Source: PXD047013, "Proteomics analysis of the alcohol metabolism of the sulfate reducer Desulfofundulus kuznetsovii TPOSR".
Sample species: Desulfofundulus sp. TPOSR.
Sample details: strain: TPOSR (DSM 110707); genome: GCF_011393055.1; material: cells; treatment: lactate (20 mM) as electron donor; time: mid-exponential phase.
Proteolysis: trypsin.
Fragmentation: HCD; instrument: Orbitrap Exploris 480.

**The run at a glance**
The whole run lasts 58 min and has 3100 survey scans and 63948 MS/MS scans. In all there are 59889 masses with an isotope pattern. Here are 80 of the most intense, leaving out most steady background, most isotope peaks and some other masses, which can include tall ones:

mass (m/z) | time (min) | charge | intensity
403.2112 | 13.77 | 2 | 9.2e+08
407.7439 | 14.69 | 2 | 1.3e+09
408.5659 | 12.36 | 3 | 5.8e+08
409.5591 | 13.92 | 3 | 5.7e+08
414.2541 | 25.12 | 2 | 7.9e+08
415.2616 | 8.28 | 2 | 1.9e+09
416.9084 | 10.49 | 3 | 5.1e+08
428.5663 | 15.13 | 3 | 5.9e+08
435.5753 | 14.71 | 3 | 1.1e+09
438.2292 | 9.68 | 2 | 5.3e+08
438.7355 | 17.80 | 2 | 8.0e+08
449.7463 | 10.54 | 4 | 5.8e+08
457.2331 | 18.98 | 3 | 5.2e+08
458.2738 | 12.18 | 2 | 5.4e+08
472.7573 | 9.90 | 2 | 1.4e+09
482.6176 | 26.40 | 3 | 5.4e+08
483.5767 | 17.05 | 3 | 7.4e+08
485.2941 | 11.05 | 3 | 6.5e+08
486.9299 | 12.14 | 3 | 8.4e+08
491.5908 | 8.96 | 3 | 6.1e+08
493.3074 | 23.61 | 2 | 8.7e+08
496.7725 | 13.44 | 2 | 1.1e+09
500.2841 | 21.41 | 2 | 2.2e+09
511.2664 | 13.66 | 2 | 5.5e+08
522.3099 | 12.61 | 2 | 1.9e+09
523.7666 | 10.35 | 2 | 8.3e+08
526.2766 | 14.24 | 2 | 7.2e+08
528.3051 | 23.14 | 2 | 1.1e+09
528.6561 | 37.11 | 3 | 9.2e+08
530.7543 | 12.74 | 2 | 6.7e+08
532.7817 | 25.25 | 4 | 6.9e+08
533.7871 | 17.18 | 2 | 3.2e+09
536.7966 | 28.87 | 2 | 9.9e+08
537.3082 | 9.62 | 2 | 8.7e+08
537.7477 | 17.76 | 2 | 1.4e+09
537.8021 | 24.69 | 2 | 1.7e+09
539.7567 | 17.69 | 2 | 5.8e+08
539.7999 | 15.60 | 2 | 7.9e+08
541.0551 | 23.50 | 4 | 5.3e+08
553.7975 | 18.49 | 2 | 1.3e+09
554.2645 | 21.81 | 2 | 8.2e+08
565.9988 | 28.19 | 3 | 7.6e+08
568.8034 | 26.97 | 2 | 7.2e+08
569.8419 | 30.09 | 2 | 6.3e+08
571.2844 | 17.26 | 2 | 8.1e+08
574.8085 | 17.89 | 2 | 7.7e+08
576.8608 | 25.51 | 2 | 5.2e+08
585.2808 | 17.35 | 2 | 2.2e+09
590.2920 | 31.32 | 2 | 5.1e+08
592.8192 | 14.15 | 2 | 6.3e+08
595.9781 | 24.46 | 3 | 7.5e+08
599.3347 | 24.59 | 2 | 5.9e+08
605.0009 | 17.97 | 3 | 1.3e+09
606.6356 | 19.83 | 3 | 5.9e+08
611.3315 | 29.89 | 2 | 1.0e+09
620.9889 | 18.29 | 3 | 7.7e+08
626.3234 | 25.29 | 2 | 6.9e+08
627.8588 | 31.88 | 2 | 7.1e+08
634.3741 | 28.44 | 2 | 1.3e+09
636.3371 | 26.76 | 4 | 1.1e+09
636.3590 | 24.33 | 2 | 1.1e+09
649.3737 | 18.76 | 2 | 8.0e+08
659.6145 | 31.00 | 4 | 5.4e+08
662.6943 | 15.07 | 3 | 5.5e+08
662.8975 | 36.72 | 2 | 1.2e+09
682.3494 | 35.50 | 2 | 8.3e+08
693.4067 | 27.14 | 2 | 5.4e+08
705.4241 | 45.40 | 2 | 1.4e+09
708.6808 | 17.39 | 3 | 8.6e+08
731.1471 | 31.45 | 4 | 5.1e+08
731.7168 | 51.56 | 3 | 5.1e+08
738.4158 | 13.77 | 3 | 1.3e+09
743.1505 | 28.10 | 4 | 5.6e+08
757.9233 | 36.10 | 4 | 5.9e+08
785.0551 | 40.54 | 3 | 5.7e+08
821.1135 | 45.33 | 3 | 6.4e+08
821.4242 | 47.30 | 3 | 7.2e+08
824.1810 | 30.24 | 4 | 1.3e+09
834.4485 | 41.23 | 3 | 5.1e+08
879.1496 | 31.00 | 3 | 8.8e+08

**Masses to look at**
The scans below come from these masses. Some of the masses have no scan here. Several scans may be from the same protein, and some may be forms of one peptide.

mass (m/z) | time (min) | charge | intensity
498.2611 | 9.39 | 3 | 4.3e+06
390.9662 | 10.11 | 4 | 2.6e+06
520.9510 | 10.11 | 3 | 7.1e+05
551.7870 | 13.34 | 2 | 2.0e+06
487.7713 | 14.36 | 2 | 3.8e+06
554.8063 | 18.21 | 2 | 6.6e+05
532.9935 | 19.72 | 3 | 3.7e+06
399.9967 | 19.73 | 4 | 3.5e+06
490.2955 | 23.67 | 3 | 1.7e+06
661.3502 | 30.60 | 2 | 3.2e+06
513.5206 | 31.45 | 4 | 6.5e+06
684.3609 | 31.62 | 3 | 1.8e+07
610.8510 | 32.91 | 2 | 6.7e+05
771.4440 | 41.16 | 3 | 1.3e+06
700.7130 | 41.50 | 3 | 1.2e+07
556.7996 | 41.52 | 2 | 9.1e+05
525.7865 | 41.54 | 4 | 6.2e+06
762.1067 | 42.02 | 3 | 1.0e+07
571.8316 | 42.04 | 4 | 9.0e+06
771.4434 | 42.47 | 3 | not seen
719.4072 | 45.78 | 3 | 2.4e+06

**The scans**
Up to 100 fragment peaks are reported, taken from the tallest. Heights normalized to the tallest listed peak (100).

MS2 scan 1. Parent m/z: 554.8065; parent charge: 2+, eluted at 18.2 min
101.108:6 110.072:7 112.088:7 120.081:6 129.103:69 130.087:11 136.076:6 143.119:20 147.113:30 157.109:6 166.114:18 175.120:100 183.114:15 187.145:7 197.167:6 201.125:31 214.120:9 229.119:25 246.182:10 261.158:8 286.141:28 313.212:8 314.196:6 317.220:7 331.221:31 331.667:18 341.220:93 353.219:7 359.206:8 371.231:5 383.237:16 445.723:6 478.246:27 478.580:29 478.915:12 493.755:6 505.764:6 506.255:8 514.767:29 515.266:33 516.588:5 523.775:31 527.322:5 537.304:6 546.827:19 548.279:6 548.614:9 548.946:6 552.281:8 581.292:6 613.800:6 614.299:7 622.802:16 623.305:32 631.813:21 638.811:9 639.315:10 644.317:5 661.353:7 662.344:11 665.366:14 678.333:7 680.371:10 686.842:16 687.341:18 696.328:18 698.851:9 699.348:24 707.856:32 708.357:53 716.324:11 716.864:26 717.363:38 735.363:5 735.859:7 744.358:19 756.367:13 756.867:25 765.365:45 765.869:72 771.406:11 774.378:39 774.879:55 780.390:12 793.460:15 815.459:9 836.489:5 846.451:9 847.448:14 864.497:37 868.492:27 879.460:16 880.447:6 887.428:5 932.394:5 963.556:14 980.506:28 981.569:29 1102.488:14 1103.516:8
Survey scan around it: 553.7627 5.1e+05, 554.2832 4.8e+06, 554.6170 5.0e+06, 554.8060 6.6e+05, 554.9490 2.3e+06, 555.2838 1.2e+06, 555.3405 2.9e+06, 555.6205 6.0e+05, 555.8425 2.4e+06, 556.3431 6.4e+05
Best match: KTVDLDVYR (strong)
Source protein: ATP-dependent 6-phosphofructokinase (pfkA, A0A1M6K6Q3, Desulfofundulus thermosubterraneus)
Peak assignments:
a(1): 101.108
imm. R-NH3: 112.088
imm. Y: 136.076
y(1)-H2O: 157.109
y(1): 175.120
y(4): 552.281
y(5): 665.366
y(6): 780.390
y(7): 879.460
y(8): 980.506

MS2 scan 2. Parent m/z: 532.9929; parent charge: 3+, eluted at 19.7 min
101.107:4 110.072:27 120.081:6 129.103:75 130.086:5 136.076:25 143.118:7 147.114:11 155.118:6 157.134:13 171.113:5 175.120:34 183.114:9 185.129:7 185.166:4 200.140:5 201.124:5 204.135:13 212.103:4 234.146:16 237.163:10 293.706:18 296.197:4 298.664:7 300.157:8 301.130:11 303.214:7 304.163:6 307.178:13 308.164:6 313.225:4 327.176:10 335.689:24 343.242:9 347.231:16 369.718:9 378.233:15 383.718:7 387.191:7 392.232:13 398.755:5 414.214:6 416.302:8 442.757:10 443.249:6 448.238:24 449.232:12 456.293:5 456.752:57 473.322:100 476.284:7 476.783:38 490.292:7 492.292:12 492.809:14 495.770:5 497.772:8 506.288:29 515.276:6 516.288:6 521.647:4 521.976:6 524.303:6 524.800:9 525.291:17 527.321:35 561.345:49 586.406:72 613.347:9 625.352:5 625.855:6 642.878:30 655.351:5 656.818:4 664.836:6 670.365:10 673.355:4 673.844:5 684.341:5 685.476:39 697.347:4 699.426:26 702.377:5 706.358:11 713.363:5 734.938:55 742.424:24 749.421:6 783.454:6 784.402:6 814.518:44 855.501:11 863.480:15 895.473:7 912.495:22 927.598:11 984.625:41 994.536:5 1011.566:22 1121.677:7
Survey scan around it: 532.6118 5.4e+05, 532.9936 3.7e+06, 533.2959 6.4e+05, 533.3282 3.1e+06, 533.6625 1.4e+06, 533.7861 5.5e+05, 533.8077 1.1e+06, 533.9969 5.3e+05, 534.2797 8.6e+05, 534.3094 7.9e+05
Best match: KAIYHGLEVIGIKR (very strong)
Source protein: ATP-dependent 6-phosphofructokinase (pfkA, A0A1M6K6Q3, Desulfofundulus thermosubterraneus)
Peak assignments:
a(1): 101.107
imm. H: 110.072
imm. Y: 136.076
GL-CO internal: 143.118
AI-CO internal: 157.134
GL internal: 171.113
y(1): 175.120
b(2)-NH3: 183.114
AI internal: 185.129
b(2): 200.140
y(4)^2: 237.163
y(5)^2: 293.706
b(3)-NH3: 296.197
b(5)-NH3^2: 298.664
GLE internal: 300.157
YH internal: 301.130
y(2): 303.214
b(5)^2: 307.178
b(3): 313.225
b(6)-NH3^2: 327.176
b(6)^2: 335.689
y(6)^2: 343.242
b(7)-NH3^2: 383.718
b(7)^2: 392.232
y(7)-H2O^2: 398.755
IYH internal: 414.214
y(3): 416.302
b(8)-NH3^2: 448.238
y(4)-NH3: 456.293
b(8)^2: 456.752
y(4): 473.322
b(4): 476.284
y(13)^3: 490.292
b(9)-NH3^2: 497.772
b(9)^2: 506.288
precursor-NH3^3: 527.321
y(10)^2: 561.345
y(5): 586.406
b(5): 613.347
y(11)^2: 642.878
b(6): 670.365
y(6): 685.476
y(12)^2: 699.426
y(13)^2: 734.938
b(7): 783.454
y(7): 814.518
b(8)-NH3: 895.473
b(8): 912.495
y(8): 927.598
y(9): 984.625
b(9)-NH3: 994.536
b(9): 1011.566
y(10): 1121.677

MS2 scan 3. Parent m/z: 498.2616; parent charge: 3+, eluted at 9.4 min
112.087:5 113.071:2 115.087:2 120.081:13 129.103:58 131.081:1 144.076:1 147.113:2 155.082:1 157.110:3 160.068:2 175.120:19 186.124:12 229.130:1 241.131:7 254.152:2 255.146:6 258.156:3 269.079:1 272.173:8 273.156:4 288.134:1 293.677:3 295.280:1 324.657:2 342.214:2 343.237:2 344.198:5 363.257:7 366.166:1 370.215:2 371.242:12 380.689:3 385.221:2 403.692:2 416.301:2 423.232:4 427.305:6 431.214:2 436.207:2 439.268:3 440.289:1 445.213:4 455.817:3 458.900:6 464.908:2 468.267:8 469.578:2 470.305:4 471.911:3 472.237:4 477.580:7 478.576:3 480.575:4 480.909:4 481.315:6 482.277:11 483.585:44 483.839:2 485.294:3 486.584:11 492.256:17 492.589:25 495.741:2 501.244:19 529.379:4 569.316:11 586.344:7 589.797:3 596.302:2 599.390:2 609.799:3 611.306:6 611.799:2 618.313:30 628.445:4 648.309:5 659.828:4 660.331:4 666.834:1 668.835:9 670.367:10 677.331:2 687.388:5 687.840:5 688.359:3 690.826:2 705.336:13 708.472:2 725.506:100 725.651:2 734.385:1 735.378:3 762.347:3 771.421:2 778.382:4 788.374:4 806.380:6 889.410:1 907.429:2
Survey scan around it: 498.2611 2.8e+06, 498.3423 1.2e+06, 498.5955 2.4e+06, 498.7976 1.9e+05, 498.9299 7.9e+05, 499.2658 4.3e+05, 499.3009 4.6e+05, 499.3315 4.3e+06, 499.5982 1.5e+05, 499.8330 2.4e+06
Best match: TRGGEFGTTTGRPR (very strong)
Source protein: Adenylosuccinate synthetase (purA, A0A1M6D4E7, Desulfofundulus thermosubterraneus)
Peak assignments:
imm. R-NH3: 112.087
imm. F: 120.081
y(1)-H2O: 157.110
y(1): 175.120
b(2)-NH3: 241.131
y(2)-NH3: 255.146
b(2): 258.156
y(2): 272.173
y(5)^2: 293.677
b(6)^2: 324.657
y(6)^2: 344.198
b(8)^2: 403.692
y(8)^2: 423.232
b(9)-H2O^2: 445.213
y(4)-NH3: 468.267
y(4): 485.294
precursor-H2O^3: 492.256
precursor-NH3^3: 492.589
b(10)-H2O^2: 495.741
b(5): 501.244
y(5)-NH3: 569.316
y(5): 586.344
y(11)^2: 589.797
y(12)-NH3^2: 609.799
b(12)^2: 611.306
y(12)^2: 618.313
b(6): 648.309
b(13)^2: 659.828
b(13)^2 iso1: 660.331
y(6)-NH3: 670.367
y(6): 687.388
y(13)-NH3^2: 687.840
b(7): 705.336
y(7)-NH3: 771.421
a(8): 778.382
b(8)-H2O: 788.374
b(8): 806.380
b(9)-H2O: 889.410
b(9): 907.429

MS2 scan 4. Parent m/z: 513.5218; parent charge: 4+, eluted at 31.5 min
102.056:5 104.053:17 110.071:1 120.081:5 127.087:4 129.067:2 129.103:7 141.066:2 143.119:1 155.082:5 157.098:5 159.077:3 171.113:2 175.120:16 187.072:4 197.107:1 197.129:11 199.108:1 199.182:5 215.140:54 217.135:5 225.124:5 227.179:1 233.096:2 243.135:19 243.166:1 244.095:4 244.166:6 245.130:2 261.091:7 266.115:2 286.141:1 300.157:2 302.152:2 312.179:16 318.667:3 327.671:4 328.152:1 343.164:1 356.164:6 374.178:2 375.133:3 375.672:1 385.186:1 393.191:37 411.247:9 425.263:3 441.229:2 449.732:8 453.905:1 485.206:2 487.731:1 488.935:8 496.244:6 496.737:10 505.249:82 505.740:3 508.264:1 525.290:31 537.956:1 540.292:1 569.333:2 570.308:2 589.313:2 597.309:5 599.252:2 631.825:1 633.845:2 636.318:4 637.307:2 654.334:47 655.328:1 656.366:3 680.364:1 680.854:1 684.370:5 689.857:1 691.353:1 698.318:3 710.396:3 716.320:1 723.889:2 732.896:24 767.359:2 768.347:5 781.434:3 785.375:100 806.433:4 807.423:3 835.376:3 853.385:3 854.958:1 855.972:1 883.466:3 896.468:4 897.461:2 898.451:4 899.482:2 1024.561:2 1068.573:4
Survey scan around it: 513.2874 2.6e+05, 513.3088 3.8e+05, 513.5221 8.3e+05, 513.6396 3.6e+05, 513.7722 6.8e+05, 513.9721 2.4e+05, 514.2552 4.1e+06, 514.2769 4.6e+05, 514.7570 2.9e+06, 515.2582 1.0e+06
Best match: VGEGPFPTELKDALGDHIR (very strong)
Source protein: Adenylosuccinate synthetase (purA, A0A1M6D4E7, Desulfofundulus thermosubterraneus)
Peak assignments:
imm. E: 102.056
imm. H: 110.071
imm. F: 120.081
a(2): 129.103
b(2): 157.098
y(1): 175.120
GEG internal: 244.095
b(3): 286.141
DAL internal: 300.157
GPF internal: 302.152
PTE internal: 328.152
b(4): 343.164
y(3): 425.263
y(13)^3: 488.935
y(14)^3: 537.956
y(4): 540.292
PTELK internal: 569.333
y(15)^3: 570.308
y(16)^3: 589.313
y(5): 597.309
y(11)^2: 633.845
y(12)^2: 684.370
y(6): 710.396
y(13)-H2O^2: 723.889
y(13)^2: 732.896
y(7): 781.434
y(14)^2: 806.433
y(15)^2: 854.958
y(16)^2: 883.466
y(8): 896.468
y(9): 1024.561

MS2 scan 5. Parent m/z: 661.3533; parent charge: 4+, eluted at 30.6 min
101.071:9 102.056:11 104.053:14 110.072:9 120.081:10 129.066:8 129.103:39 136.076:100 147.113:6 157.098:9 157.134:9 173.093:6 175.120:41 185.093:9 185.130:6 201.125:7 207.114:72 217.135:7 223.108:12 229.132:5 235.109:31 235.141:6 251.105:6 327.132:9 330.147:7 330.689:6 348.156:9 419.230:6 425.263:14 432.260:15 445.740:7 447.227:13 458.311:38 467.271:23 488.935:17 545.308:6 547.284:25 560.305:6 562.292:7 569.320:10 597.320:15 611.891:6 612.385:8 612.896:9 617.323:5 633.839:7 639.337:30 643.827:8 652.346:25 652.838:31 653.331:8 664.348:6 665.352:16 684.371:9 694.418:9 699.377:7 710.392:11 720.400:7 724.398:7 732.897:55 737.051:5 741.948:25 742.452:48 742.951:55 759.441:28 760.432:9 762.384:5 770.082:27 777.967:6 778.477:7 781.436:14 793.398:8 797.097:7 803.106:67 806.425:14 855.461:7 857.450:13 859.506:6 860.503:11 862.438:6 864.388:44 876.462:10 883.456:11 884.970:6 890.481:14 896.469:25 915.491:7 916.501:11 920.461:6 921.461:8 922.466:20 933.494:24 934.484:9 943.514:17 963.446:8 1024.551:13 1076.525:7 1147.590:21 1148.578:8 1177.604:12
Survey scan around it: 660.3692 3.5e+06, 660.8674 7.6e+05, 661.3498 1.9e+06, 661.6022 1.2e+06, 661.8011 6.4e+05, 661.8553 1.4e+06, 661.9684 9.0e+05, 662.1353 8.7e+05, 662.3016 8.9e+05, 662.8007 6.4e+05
Best match: AYVTRVGEGPFPTELKDALGDHIR selected as M+1 (very strong)
Source protein: Adenylosuccinate synthetase (purA, A0A1M6D4E7, Desulfofundulus thermosubterraneus)
Peak assignments:
imm. E: 102.056
imm. H: 110.072
imm. F: 120.081
VG-CO internal: 129.103
imm. Y: 136.076
VG internal: 157.098
AL-CO internal: 157.134
y(1): 175.120
AL internal: 185.130
VT internal: 201.125
a(2): 207.114
b(2): 235.109
y(3): 425.263
y(13)^3: 488.935
y(10)^2: 569.320
y(5): 597.320
y(11)^2: 633.839
y(12)^2: 684.371
y(6): 710.392
y(13)-NH3^2: 724.398
y(13)^2: 732.897
y(21)^3: 770.082
y(7): 781.436
y(22)^3: 803.106
y(14)^2: 806.425
y(23)^3: 857.450
b(8): 876.462
y(16)^2: 883.456
y(8): 896.469
b(17)-NH3^2: 922.466
b(9): 933.494
y(9): 1024.551
b(11): 1177.604

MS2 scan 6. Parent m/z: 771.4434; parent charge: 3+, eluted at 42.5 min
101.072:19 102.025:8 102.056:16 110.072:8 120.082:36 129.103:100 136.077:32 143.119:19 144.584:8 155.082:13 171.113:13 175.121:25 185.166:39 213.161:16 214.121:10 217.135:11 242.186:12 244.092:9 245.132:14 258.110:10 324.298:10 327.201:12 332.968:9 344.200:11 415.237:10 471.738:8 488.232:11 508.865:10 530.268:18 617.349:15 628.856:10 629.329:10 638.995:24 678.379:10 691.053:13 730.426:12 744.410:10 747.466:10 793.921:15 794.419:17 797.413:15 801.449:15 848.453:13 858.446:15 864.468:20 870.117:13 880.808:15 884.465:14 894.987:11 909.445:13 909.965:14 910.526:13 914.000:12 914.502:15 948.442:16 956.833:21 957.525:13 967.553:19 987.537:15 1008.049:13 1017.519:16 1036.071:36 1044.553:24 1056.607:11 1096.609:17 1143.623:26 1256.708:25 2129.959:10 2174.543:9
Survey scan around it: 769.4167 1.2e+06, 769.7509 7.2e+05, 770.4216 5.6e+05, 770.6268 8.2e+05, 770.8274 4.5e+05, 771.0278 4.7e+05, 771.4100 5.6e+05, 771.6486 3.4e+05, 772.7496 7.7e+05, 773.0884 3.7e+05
Best match: no confident match

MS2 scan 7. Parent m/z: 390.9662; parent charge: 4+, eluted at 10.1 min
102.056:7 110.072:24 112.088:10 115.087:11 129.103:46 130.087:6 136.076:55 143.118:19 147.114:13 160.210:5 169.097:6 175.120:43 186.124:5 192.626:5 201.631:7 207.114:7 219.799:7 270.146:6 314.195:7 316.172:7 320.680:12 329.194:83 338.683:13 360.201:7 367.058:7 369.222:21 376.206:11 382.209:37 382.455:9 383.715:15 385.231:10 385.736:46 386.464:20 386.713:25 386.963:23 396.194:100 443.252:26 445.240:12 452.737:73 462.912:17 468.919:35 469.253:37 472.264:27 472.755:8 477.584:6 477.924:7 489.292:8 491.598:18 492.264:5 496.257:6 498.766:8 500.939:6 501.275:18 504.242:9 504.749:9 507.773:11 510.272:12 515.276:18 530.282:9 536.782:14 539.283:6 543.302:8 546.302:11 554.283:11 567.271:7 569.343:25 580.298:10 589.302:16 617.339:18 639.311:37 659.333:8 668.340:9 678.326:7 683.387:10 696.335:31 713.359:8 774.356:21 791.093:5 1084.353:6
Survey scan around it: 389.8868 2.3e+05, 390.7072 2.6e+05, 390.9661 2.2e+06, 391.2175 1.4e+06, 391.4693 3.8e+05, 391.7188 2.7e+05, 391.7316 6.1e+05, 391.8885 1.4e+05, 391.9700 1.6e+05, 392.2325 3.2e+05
Best match: ARRYEDLPASARR (very strong)
Source protein: Adenylosuccinate synthetase (purA, A0A1M6D4E7, Desulfofundulus thermosubterraneus)
Peak assignments:
imm. E: 102.056
imm. R-NH3: 112.088
imm. Y: 136.076
PA internal: 169.097
y(1): 175.120
b(3)^2: 192.626
y(3)^2: 201.631
y(6)^3: 219.799
y(2)-NH3: 314.195
y(6)-NH3^2: 320.680
y(6)^2: 329.194
b(5)^2: 338.683
y(3)-NH3: 385.231
y(7)^2: 385.736
precursor-H2O^4: 386.464
precursor-NH3^4: 386.713
precursor-NH3^4 iso1: 386.963
b(6)^2: 396.194
y(8)^2: 443.252
y(11)^3: 445.240
b(7)^2: 452.737
b(12)^3: 462.912
y(4)-NH3: 472.264
y(4): 489.292
b(8)-H2O^2: 492.264
y(9)-H2O^2: 498.766
y(9)^2: 507.773
b(4)-NH3: 530.282
b(9)^2: 536.782
y(5)-NH3: 543.302
b(10)^2: 580.298
y(10)^2: 589.302
b(5)-NH3: 659.333
b(6)-NH3: 774.356

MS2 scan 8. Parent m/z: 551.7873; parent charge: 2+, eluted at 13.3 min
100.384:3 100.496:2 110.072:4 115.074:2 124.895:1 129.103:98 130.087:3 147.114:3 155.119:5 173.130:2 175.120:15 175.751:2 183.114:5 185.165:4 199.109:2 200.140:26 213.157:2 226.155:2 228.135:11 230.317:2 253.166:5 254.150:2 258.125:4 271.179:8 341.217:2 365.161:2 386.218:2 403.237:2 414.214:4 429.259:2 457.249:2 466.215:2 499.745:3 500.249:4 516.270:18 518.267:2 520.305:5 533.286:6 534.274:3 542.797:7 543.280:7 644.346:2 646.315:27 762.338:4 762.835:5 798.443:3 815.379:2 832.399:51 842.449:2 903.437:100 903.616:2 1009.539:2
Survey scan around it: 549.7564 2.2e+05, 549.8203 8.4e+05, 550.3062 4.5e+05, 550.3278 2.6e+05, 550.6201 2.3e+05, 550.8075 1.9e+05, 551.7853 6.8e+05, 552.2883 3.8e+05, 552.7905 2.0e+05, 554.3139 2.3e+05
Best match: AKAWENVER (very strong)
Source protein: ATP-dependent 6-phosphofructokinase (pfkA, A0A1M6K6Q3, Desulfofundulus thermosubterraneus)
Peak assignments:
y(1): 175.120
b(2)-NH3: 183.114
b(2): 200.140
b(3)-H2O: 253.166
b(3)-NH3: 254.150
AW internal: 258.125
b(3): 271.179
KAW internal: 386.218
y(3): 403.237
y(4)-NH3: 500.249
y(8)^2: 516.270
precursor-NH3^2: 543.280
y(5): 646.315
y(6)-NH3: 815.379
y(6): 832.399
y(7): 903.437

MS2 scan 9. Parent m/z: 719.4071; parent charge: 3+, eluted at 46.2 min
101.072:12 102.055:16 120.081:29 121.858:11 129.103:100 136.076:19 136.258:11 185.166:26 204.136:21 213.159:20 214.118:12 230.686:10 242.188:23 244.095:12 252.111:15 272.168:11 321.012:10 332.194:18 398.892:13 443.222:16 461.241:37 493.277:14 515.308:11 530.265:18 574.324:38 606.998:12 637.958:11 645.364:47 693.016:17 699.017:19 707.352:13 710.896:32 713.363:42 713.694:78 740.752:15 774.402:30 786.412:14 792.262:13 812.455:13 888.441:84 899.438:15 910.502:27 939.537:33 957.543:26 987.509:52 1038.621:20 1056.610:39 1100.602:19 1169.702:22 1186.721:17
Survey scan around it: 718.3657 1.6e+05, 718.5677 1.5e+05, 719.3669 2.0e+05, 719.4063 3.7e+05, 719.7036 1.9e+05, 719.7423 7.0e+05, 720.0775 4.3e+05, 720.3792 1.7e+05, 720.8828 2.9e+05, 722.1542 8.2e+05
Best match: LKPFVADVSVIVNEAIEQGK (very strong)
Source protein: Adenylosuccinate synthetase (purA, A0A1M6D4E7, Desulfofundulus thermosubterraneus)
Peak assignments:
imm. Q: 101.072
imm. E: 102.055
imm. F: 120.081
y(1)-H2O: 129.103
VI-CO internal: 185.166
y(2): 204.136
VI internal: 213.159
VN internal: 214.118
b(2): 242.188
NE internal: 244.095
y(3): 332.194
y(4)-H2O: 443.222
y(4): 461.241
PFVAD internal: 530.265
y(5): 574.324
y(6): 645.364
y(7): 774.402
y(15)^2: 786.412
y(8): 888.441
b(9)-H2O: 939.537
b(9): 957.543
y(9): 987.509
b(10)-H2O: 1038.621
b(10): 1056.610
y(10): 1100.602
b(11): 1169.702

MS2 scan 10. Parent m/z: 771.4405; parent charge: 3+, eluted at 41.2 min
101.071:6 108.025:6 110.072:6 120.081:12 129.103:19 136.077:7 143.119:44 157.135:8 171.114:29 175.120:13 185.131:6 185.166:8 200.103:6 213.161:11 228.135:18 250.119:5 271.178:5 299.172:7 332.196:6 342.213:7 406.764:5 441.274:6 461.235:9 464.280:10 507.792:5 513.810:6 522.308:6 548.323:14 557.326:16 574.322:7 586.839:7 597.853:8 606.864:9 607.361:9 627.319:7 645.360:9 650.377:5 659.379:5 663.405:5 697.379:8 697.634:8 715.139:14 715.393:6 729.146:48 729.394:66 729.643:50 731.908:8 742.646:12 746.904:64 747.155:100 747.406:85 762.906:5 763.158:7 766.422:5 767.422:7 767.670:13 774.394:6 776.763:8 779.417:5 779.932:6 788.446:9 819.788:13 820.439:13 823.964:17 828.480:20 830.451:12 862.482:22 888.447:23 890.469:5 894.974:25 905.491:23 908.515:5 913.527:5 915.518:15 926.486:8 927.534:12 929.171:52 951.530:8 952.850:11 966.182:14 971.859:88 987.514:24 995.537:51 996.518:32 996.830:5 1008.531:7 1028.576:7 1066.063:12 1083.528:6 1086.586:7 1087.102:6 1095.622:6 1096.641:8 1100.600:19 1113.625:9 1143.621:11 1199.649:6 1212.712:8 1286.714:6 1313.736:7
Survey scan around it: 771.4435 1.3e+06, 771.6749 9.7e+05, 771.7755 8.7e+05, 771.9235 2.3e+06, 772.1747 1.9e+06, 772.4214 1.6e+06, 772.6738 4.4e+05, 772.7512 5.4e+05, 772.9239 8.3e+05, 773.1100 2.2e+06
Against scan 9, the neutral mass is about 156.10 Da heavier. Recurring here: scan 9's y(3), y(4), y(5), y(6), y(7), y(8), y(9) and y(10). Shifted by that mass: scan 9's b(9) to 1113.625 (b(10) here), b(10) to 1212.712 (b(11) here).
Best match: RLKPFVADVSVIVNEAIEQGK (very strong)
Source protein: Adenylosuccinate synthetase (purA, A0A1M6D4E7, Desulfofundulus thermosubterraneus)
Peak assignments:
imm. Q: 101.071
imm. F: 120.081
y(1)-H2O: 129.103
y(3): 332.196
b(7)^2: 406.764
y(4): 461.235
b(8)^2: 464.280
b(9)^2: 513.810
b(10)-H2O^2: 548.323
b(10)^2: 557.326
y(5): 574.322
b(11)-H2O^2: 597.853
b(11)^2: 606.864
b(11)^2 iso1: 607.361
y(6): 645.360
b(12)^2: 663.405
y(7): 774.394
y(8): 888.447
b(8): 927.534
y(9): 987.514
b(10)-H2O: 1095.622
y(10): 1100.600
b(10): 1113.625
y(11): 1199.649
b(11): 1212.712
y(12): 1286.714

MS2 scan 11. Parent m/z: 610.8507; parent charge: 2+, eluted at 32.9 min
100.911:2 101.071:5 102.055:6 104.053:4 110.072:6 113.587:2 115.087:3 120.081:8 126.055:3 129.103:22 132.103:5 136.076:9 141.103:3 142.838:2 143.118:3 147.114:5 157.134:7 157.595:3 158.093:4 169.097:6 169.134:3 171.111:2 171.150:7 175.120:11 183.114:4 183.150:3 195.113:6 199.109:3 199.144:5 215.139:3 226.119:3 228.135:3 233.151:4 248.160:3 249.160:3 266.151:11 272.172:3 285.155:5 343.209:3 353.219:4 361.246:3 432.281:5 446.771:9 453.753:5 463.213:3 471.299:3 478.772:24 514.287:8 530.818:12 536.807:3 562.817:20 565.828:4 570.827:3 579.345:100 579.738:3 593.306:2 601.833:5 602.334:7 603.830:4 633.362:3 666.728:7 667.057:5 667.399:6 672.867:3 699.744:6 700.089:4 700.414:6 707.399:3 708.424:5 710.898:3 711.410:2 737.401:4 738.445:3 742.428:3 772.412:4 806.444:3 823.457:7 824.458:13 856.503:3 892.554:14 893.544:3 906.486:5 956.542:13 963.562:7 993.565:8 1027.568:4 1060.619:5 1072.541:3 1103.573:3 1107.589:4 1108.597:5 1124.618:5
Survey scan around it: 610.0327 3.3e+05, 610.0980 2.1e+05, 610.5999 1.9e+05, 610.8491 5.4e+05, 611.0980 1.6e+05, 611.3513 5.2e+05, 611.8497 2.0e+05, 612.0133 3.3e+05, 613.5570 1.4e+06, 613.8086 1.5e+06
Best match: INGLDYLAITK (strong)
Source protein: Adenylosuccinate synthetase (purA, A0A1M6D4E7, Desulfofundulus thermosubterraneus)
Peak assignments:
y(1)-H2O: 129.103
imm. Y: 136.076
y(1): 147.114
b(2): 228.135
y(2): 248.160
b(3): 285.155
y(3): 361.246
y(4): 432.281
precursor-H2O^2: 601.833
precursor-NH3^2: 602.334
y(6): 708.424
y(7)-NH3: 806.444
y(7): 823.457
y(9): 993.565
y(10): 1107.589
y(10) iso1: 1108.597

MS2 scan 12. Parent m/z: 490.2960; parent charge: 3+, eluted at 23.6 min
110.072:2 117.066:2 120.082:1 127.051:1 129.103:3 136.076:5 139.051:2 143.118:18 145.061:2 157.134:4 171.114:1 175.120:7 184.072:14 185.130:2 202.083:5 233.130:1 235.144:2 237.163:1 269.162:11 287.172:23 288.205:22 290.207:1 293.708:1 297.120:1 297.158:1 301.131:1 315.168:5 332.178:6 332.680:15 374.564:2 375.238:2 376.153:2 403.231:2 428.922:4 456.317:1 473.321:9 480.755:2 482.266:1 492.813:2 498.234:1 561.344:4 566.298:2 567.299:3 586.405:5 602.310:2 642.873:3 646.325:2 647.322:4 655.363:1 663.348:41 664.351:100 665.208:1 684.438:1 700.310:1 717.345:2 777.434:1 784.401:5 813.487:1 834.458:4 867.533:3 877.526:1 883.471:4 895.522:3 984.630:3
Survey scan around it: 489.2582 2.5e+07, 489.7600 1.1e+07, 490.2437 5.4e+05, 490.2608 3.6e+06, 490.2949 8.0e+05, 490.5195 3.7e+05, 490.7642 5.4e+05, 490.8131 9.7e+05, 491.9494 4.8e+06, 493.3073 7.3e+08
Compared with scan 2, this peptide measures about 128.09 Da lighter. The peaks in common include that scan's y(1), y(4), y(4)^2, y(5), y(5)^2, y(9), y(10)^2 and y(11)^2. Moved by the same mass: that scan's b(3) to 185.130 (b(2) here), b(7) to 655.363 (b(6) here), b(8) to 784.401 (b(7) here), b(9) to 883.471 (b(8) here).
Best match: AIYHGLEVIGIKR (very strong)
Source protein: ATP-dependent 6-phosphofructokinase (pfkA, A0A1M6K6Q3, Desulfofundulus thermosubterraneus)
Peak assignments:
imm. H: 110.072
imm. Y: 136.076
a(2): 157.134
y(1): 175.120
b(2): 185.130
y(4)^2: 237.163
y(5)^2: 293.708
y(10)^3: 374.564
y(11)^3: 428.922
y(4): 473.321
y(9)^2: 492.813
y(10)^2: 561.344
y(5): 586.405
y(11)^2: 642.873
b(6): 655.363
b(7): 784.401
b(8): 883.471
y(9): 984.630
Further peaks fit a co-eluting peptide: GSGIPYDLR (2+, m/z 489.26): b(2) 145.061, b(3) 202.083, y(2) 288.205, b(4) 315.168, y(3) 403.231, y(4) 566.298, y(5) 663.348

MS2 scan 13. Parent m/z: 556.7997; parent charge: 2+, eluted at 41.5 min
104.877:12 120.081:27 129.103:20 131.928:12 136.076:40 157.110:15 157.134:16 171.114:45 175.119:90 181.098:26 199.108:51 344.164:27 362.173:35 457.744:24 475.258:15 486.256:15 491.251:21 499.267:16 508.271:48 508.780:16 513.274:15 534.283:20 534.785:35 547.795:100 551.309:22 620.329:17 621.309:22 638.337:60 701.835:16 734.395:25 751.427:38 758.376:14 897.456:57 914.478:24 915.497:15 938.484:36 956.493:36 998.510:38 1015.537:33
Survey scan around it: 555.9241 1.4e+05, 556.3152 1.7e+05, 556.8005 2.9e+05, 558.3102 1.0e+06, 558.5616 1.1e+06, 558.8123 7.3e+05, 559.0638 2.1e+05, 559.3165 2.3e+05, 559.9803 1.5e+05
Best match: PTYLSYGRR (very strong)
Source protein: Adenylosuccinate synthetase (purA, A0A1M6D4E7, Desulfofundulus thermosubterraneus)
Peak assignments:
imm. Y: 136.076
y(1)-H2O: 157.110
a(2): 171.114
y(1): 175.119
b(2)-H2O: 181.098
b(2): 199.108
b(3)-H2O: 344.164
b(3): 362.173
y(7)^2: 457.744
b(4): 475.258
y(8)-H2O^2: 499.267
y(8)^2: 508.271
y(4)-NH3: 534.283
precursor-H2O^2: 547.795
y(4): 551.309
y(5)-H2O: 620.329
y(5)-NH3: 621.309
y(5): 638.337
y(6)-NH3: 734.395
y(6): 751.427
y(7)-NH3: 897.456
y(7): 914.478
b(8): 938.484
y(8)-NH3: 998.510
y(8): 1015.537

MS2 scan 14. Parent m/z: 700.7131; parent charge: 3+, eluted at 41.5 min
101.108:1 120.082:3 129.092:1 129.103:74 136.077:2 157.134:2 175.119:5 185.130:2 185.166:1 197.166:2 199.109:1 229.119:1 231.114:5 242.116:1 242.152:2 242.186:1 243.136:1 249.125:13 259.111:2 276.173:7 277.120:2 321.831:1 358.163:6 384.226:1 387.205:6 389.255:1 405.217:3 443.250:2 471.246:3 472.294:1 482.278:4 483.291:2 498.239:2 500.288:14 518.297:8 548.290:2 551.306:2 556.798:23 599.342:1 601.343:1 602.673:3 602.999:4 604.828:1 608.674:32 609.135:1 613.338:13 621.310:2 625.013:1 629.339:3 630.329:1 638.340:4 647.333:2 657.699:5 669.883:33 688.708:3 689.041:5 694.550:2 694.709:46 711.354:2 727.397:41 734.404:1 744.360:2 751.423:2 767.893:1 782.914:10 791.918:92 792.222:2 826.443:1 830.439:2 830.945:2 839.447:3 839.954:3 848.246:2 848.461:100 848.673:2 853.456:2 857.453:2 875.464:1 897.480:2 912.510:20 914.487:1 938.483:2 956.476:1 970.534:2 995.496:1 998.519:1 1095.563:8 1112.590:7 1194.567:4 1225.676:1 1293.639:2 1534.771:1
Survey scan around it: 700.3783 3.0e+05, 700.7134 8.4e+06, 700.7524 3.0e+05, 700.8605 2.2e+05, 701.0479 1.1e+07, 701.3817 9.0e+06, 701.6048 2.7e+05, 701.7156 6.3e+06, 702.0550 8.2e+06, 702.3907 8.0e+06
Relative to scan 13, the neutral mass is about 987.53 Da heavier. The two peak together, so the shorter may have broken off the longer in the ion source. Shared peaks include that scan's y(1), y(4), y(5), y(6) and y(7).
Best match: EFKLEDILPTYLSYGRR (very strong)
Source protein: Adenylosuccinate synthetase (purA, A0A1M6D4E7, Desulfofundulus thermosubterraneus)
Peak assignments:
imm. K: 101.108
imm. F: 120.082
imm. Y: 136.077
y(1): 175.119
PT internal: 199.109
DI internal: 229.119
KL internal: 242.186
LE internal: 243.136
a(2): 249.125
b(2)-H2O: 259.111
FK internal: 276.173
b(2): 277.120
LED internal: 358.163
b(3)-H2O: 387.205
FKL internal: 389.255
b(3): 405.217
LEDI internal: 471.246
b(4)-H2O: 500.288
b(4): 518.297
y(9)-NH3^2: 548.290
y(4): 551.306
y(9)^2: 556.798
y(10)-NH3^2: 604.828
y(15)^3: 608.674
y(10)^2: 613.338
y(5)-NH3: 621.310
b(5)-H2O: 629.339
y(5): 638.340
y(16)^3: 657.699
y(11)^2: 669.883
precursor-H2O^3: 694.709
y(12)^2: 727.397
y(6)-NH3: 734.404
b(6)-H2O: 744.360
y(6): 751.423
y(13)-H2O^2: 782.914
y(13)^2: 791.918
y(14)-H2O^2: 839.447
y(14)-NH3^2: 839.954
y(14)^2: 848.461
b(7)-H2O: 857.453
b(7): 875.464
y(15)^2: 912.510
y(7): 914.487
b(8)-H2O: 970.534
y(8)-NH3: 998.519
y(9)-NH3: 1095.563
y(9): 1112.590
y(10): 1225.676

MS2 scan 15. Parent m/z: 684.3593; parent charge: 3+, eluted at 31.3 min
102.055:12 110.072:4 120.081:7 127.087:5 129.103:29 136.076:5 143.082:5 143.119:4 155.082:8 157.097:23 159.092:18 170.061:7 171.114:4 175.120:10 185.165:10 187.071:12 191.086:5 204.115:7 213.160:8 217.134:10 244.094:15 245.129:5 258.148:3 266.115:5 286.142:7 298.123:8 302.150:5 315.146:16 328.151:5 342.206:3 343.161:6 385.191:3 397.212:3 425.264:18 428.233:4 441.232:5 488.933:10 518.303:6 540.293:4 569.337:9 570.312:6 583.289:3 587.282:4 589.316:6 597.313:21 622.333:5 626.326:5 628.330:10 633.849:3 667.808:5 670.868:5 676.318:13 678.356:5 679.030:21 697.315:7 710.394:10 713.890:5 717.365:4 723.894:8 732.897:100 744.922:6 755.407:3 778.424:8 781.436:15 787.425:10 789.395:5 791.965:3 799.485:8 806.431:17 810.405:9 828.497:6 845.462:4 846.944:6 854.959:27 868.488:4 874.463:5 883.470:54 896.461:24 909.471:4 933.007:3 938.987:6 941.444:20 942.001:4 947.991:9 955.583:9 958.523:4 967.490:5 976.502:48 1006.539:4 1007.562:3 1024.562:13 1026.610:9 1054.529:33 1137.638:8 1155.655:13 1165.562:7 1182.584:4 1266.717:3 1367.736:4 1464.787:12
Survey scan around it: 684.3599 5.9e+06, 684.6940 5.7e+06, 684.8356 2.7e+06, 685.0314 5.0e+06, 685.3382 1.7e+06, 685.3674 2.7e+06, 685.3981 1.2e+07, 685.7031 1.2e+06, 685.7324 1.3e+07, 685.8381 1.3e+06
The same neutral mass as scan 4, in a different charge state and at about the same time. Recurring here: scan 4's y(8), y(9), y(11)^2, y(13)^2, y(14)^2, y(15)^2, y(16)^2 and y(16)^3.
Best match: VGEGPFPTELKDALGDHIR (very strong)
Source protein: Adenylosuccinate synthetase (purA, A0A1M6D4E7, Desulfofundulus thermosubterraneus)
Peak assignments:
imm. E: 102.055
imm. H: 110.072
imm. F: 120.081
GP-CO internal: 127.087
a(2): 129.103
LG-CO internal: 143.119
GP internal: 155.082
b(2): 157.097
LG internal: 171.114
y(1): 175.120
GE internal: 187.071
PF-CO internal: 217.134
GEG internal: 244.094
PF internal: 245.129
a(3): 258.148
b(3): 286.142
GPF internal: 302.150
PTE internal: 328.151
b(4): 343.161
y(3): 425.264
y(4): 540.293
b(6): 587.282
y(16)^3: 589.316
y(5): 597.313
y(11)^2: 633.849
precursor-H2O^3: 678.356
y(6): 710.394
y(13)-H2O^2: 723.894
y(13)^2: 732.897
y(7): 781.436
y(14)^2: 806.431
y(15)^2: 854.959
y(16)-H2O^2: 874.463
y(16)^2: 883.470
y(8): 896.461
b(18)^2: 938.987
y(17)^2: 947.991
y(18)-H2O^2: 967.490
y(18)^2: 976.502
y(9)-H2O: 1006.539
y(9): 1024.562
y(10): 1137.638
y(12): 1367.736
y(13): 1464.787
Further peaks fit a co-eluting peptide: WQIMINGESYK (2+, m/z 684.84): b(2) 315.146, y(3) 397.212, b(3) 428.233, y(6) 697.315, y(7) 810.405, y(8) 941.444, y(9) 1054.529, y(10) 1182.584

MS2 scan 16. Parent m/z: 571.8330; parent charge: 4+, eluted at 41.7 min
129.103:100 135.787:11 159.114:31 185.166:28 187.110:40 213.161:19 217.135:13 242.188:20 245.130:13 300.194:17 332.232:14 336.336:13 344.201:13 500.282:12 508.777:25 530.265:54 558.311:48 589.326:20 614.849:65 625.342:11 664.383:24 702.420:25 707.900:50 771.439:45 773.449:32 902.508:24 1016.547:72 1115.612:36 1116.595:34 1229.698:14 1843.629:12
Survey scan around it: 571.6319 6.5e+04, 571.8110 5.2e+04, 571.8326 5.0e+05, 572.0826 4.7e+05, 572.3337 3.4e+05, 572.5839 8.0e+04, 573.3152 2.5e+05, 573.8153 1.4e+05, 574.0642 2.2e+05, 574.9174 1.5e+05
Compared with scan 9, this peptide measures about 128.10 Da heavier. The peaks in common include that scan's b(2). Shifted by that mass: scan 9's y(2) to 332.232 (y(3) here), y(5) to 702.420 (y(6) here), y(6) to 773.449 (y(7) here), y(7) to 902.508 (y(8) here), y(8) to 1016.547 (y(9) here).
Best match: LKPFVADVSVIVNEAIEQGKK (very strong)
Source protein: Adenylosuccinate synthetase (purA, A0A1M6D4E7, Desulfofundulus thermosubterraneus)
Peak assignments:
y(1)-H2O: 129.103
VS-CO internal: 159.114
VI-CO internal: 185.166
VS internal: 187.110
VI internal: 213.161
PF-CO internal: 217.135
b(2): 242.188
PF internal: 245.130
SVI internal: 300.194
y(3): 332.232
PFV internal: 344.201
y(9)^2: 508.777
PFVAD internal: 530.265
y(10)^2: 558.311
y(5): 589.326
y(11)^2: 614.849
y(12)^2: 664.383
y(6): 702.420
y(13)^2: 707.900
b(7): 771.439
y(7): 773.449
y(8): 902.508
y(9): 1016.547
y(10): 1115.612

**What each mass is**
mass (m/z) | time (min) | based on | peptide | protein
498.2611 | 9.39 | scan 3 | TRGGEFGTTTGRPR | purA
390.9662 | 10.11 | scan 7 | ARRYEDLPASARR | purA
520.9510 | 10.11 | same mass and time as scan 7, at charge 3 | ARRYEDLPASARR | purA
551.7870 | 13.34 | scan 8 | AKAWENVER | pfkA
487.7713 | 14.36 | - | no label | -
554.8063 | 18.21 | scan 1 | KTVDLDVYR | pfkA
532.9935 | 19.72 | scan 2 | KAIYHGLEVIGIKR | pfkA
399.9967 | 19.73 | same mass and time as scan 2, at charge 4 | KAIYHGLEVIGIKR | pfkA
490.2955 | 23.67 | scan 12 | AIYHGLEVIGIKR | pfkA
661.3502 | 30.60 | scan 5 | AYVTRVGEGPFPTELKDALGDHIR selected as M+1 | purA
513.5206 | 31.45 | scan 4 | VGEGPFPTELKDALGDHIR | purA
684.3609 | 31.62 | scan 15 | VGEGPFPTELKDALGDHIR | purA
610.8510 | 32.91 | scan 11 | INGLDYLAITK | purA
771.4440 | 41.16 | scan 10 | RLKPFVADVSVIVNEAIEQGK | purA
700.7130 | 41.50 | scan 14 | EFKLEDILPTYLSYGRR | purA
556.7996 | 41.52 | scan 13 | PTYLSYGRR | purA
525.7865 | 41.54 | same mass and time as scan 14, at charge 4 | EFKLEDILPTYLSYGRR | purA
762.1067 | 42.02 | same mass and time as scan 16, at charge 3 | LKPFVADVSVIVNEAIEQGKK | purA
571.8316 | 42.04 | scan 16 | LKPFVADVSVIVNEAIEQGKK | purA
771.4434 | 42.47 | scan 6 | no label | -
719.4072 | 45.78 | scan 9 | LKPFVADVSVIVNEAIEQGK | purA

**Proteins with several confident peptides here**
- Scans 1, 2, 8 and 12: 4 peptides of ATP-dependent 6-phosphofructokinase (pfkA, A0A1M6K6Q3, Desulfofundulus thermosubterraneus). These scans cover residues 26-39, 83-91 and 305-313 of its 320 residues.
- Scans 3, 4, 5, 7, 9, 10, 11, 13, 14, 15 and 16: 10 peptides of Adenylosuccinate synthetase (purA, A0A1M6D4E7, Desulfofundulus thermosubterraneus). These scans cover residues 179-216, 267-304, 320-330 and 383-395 of its 427 residues.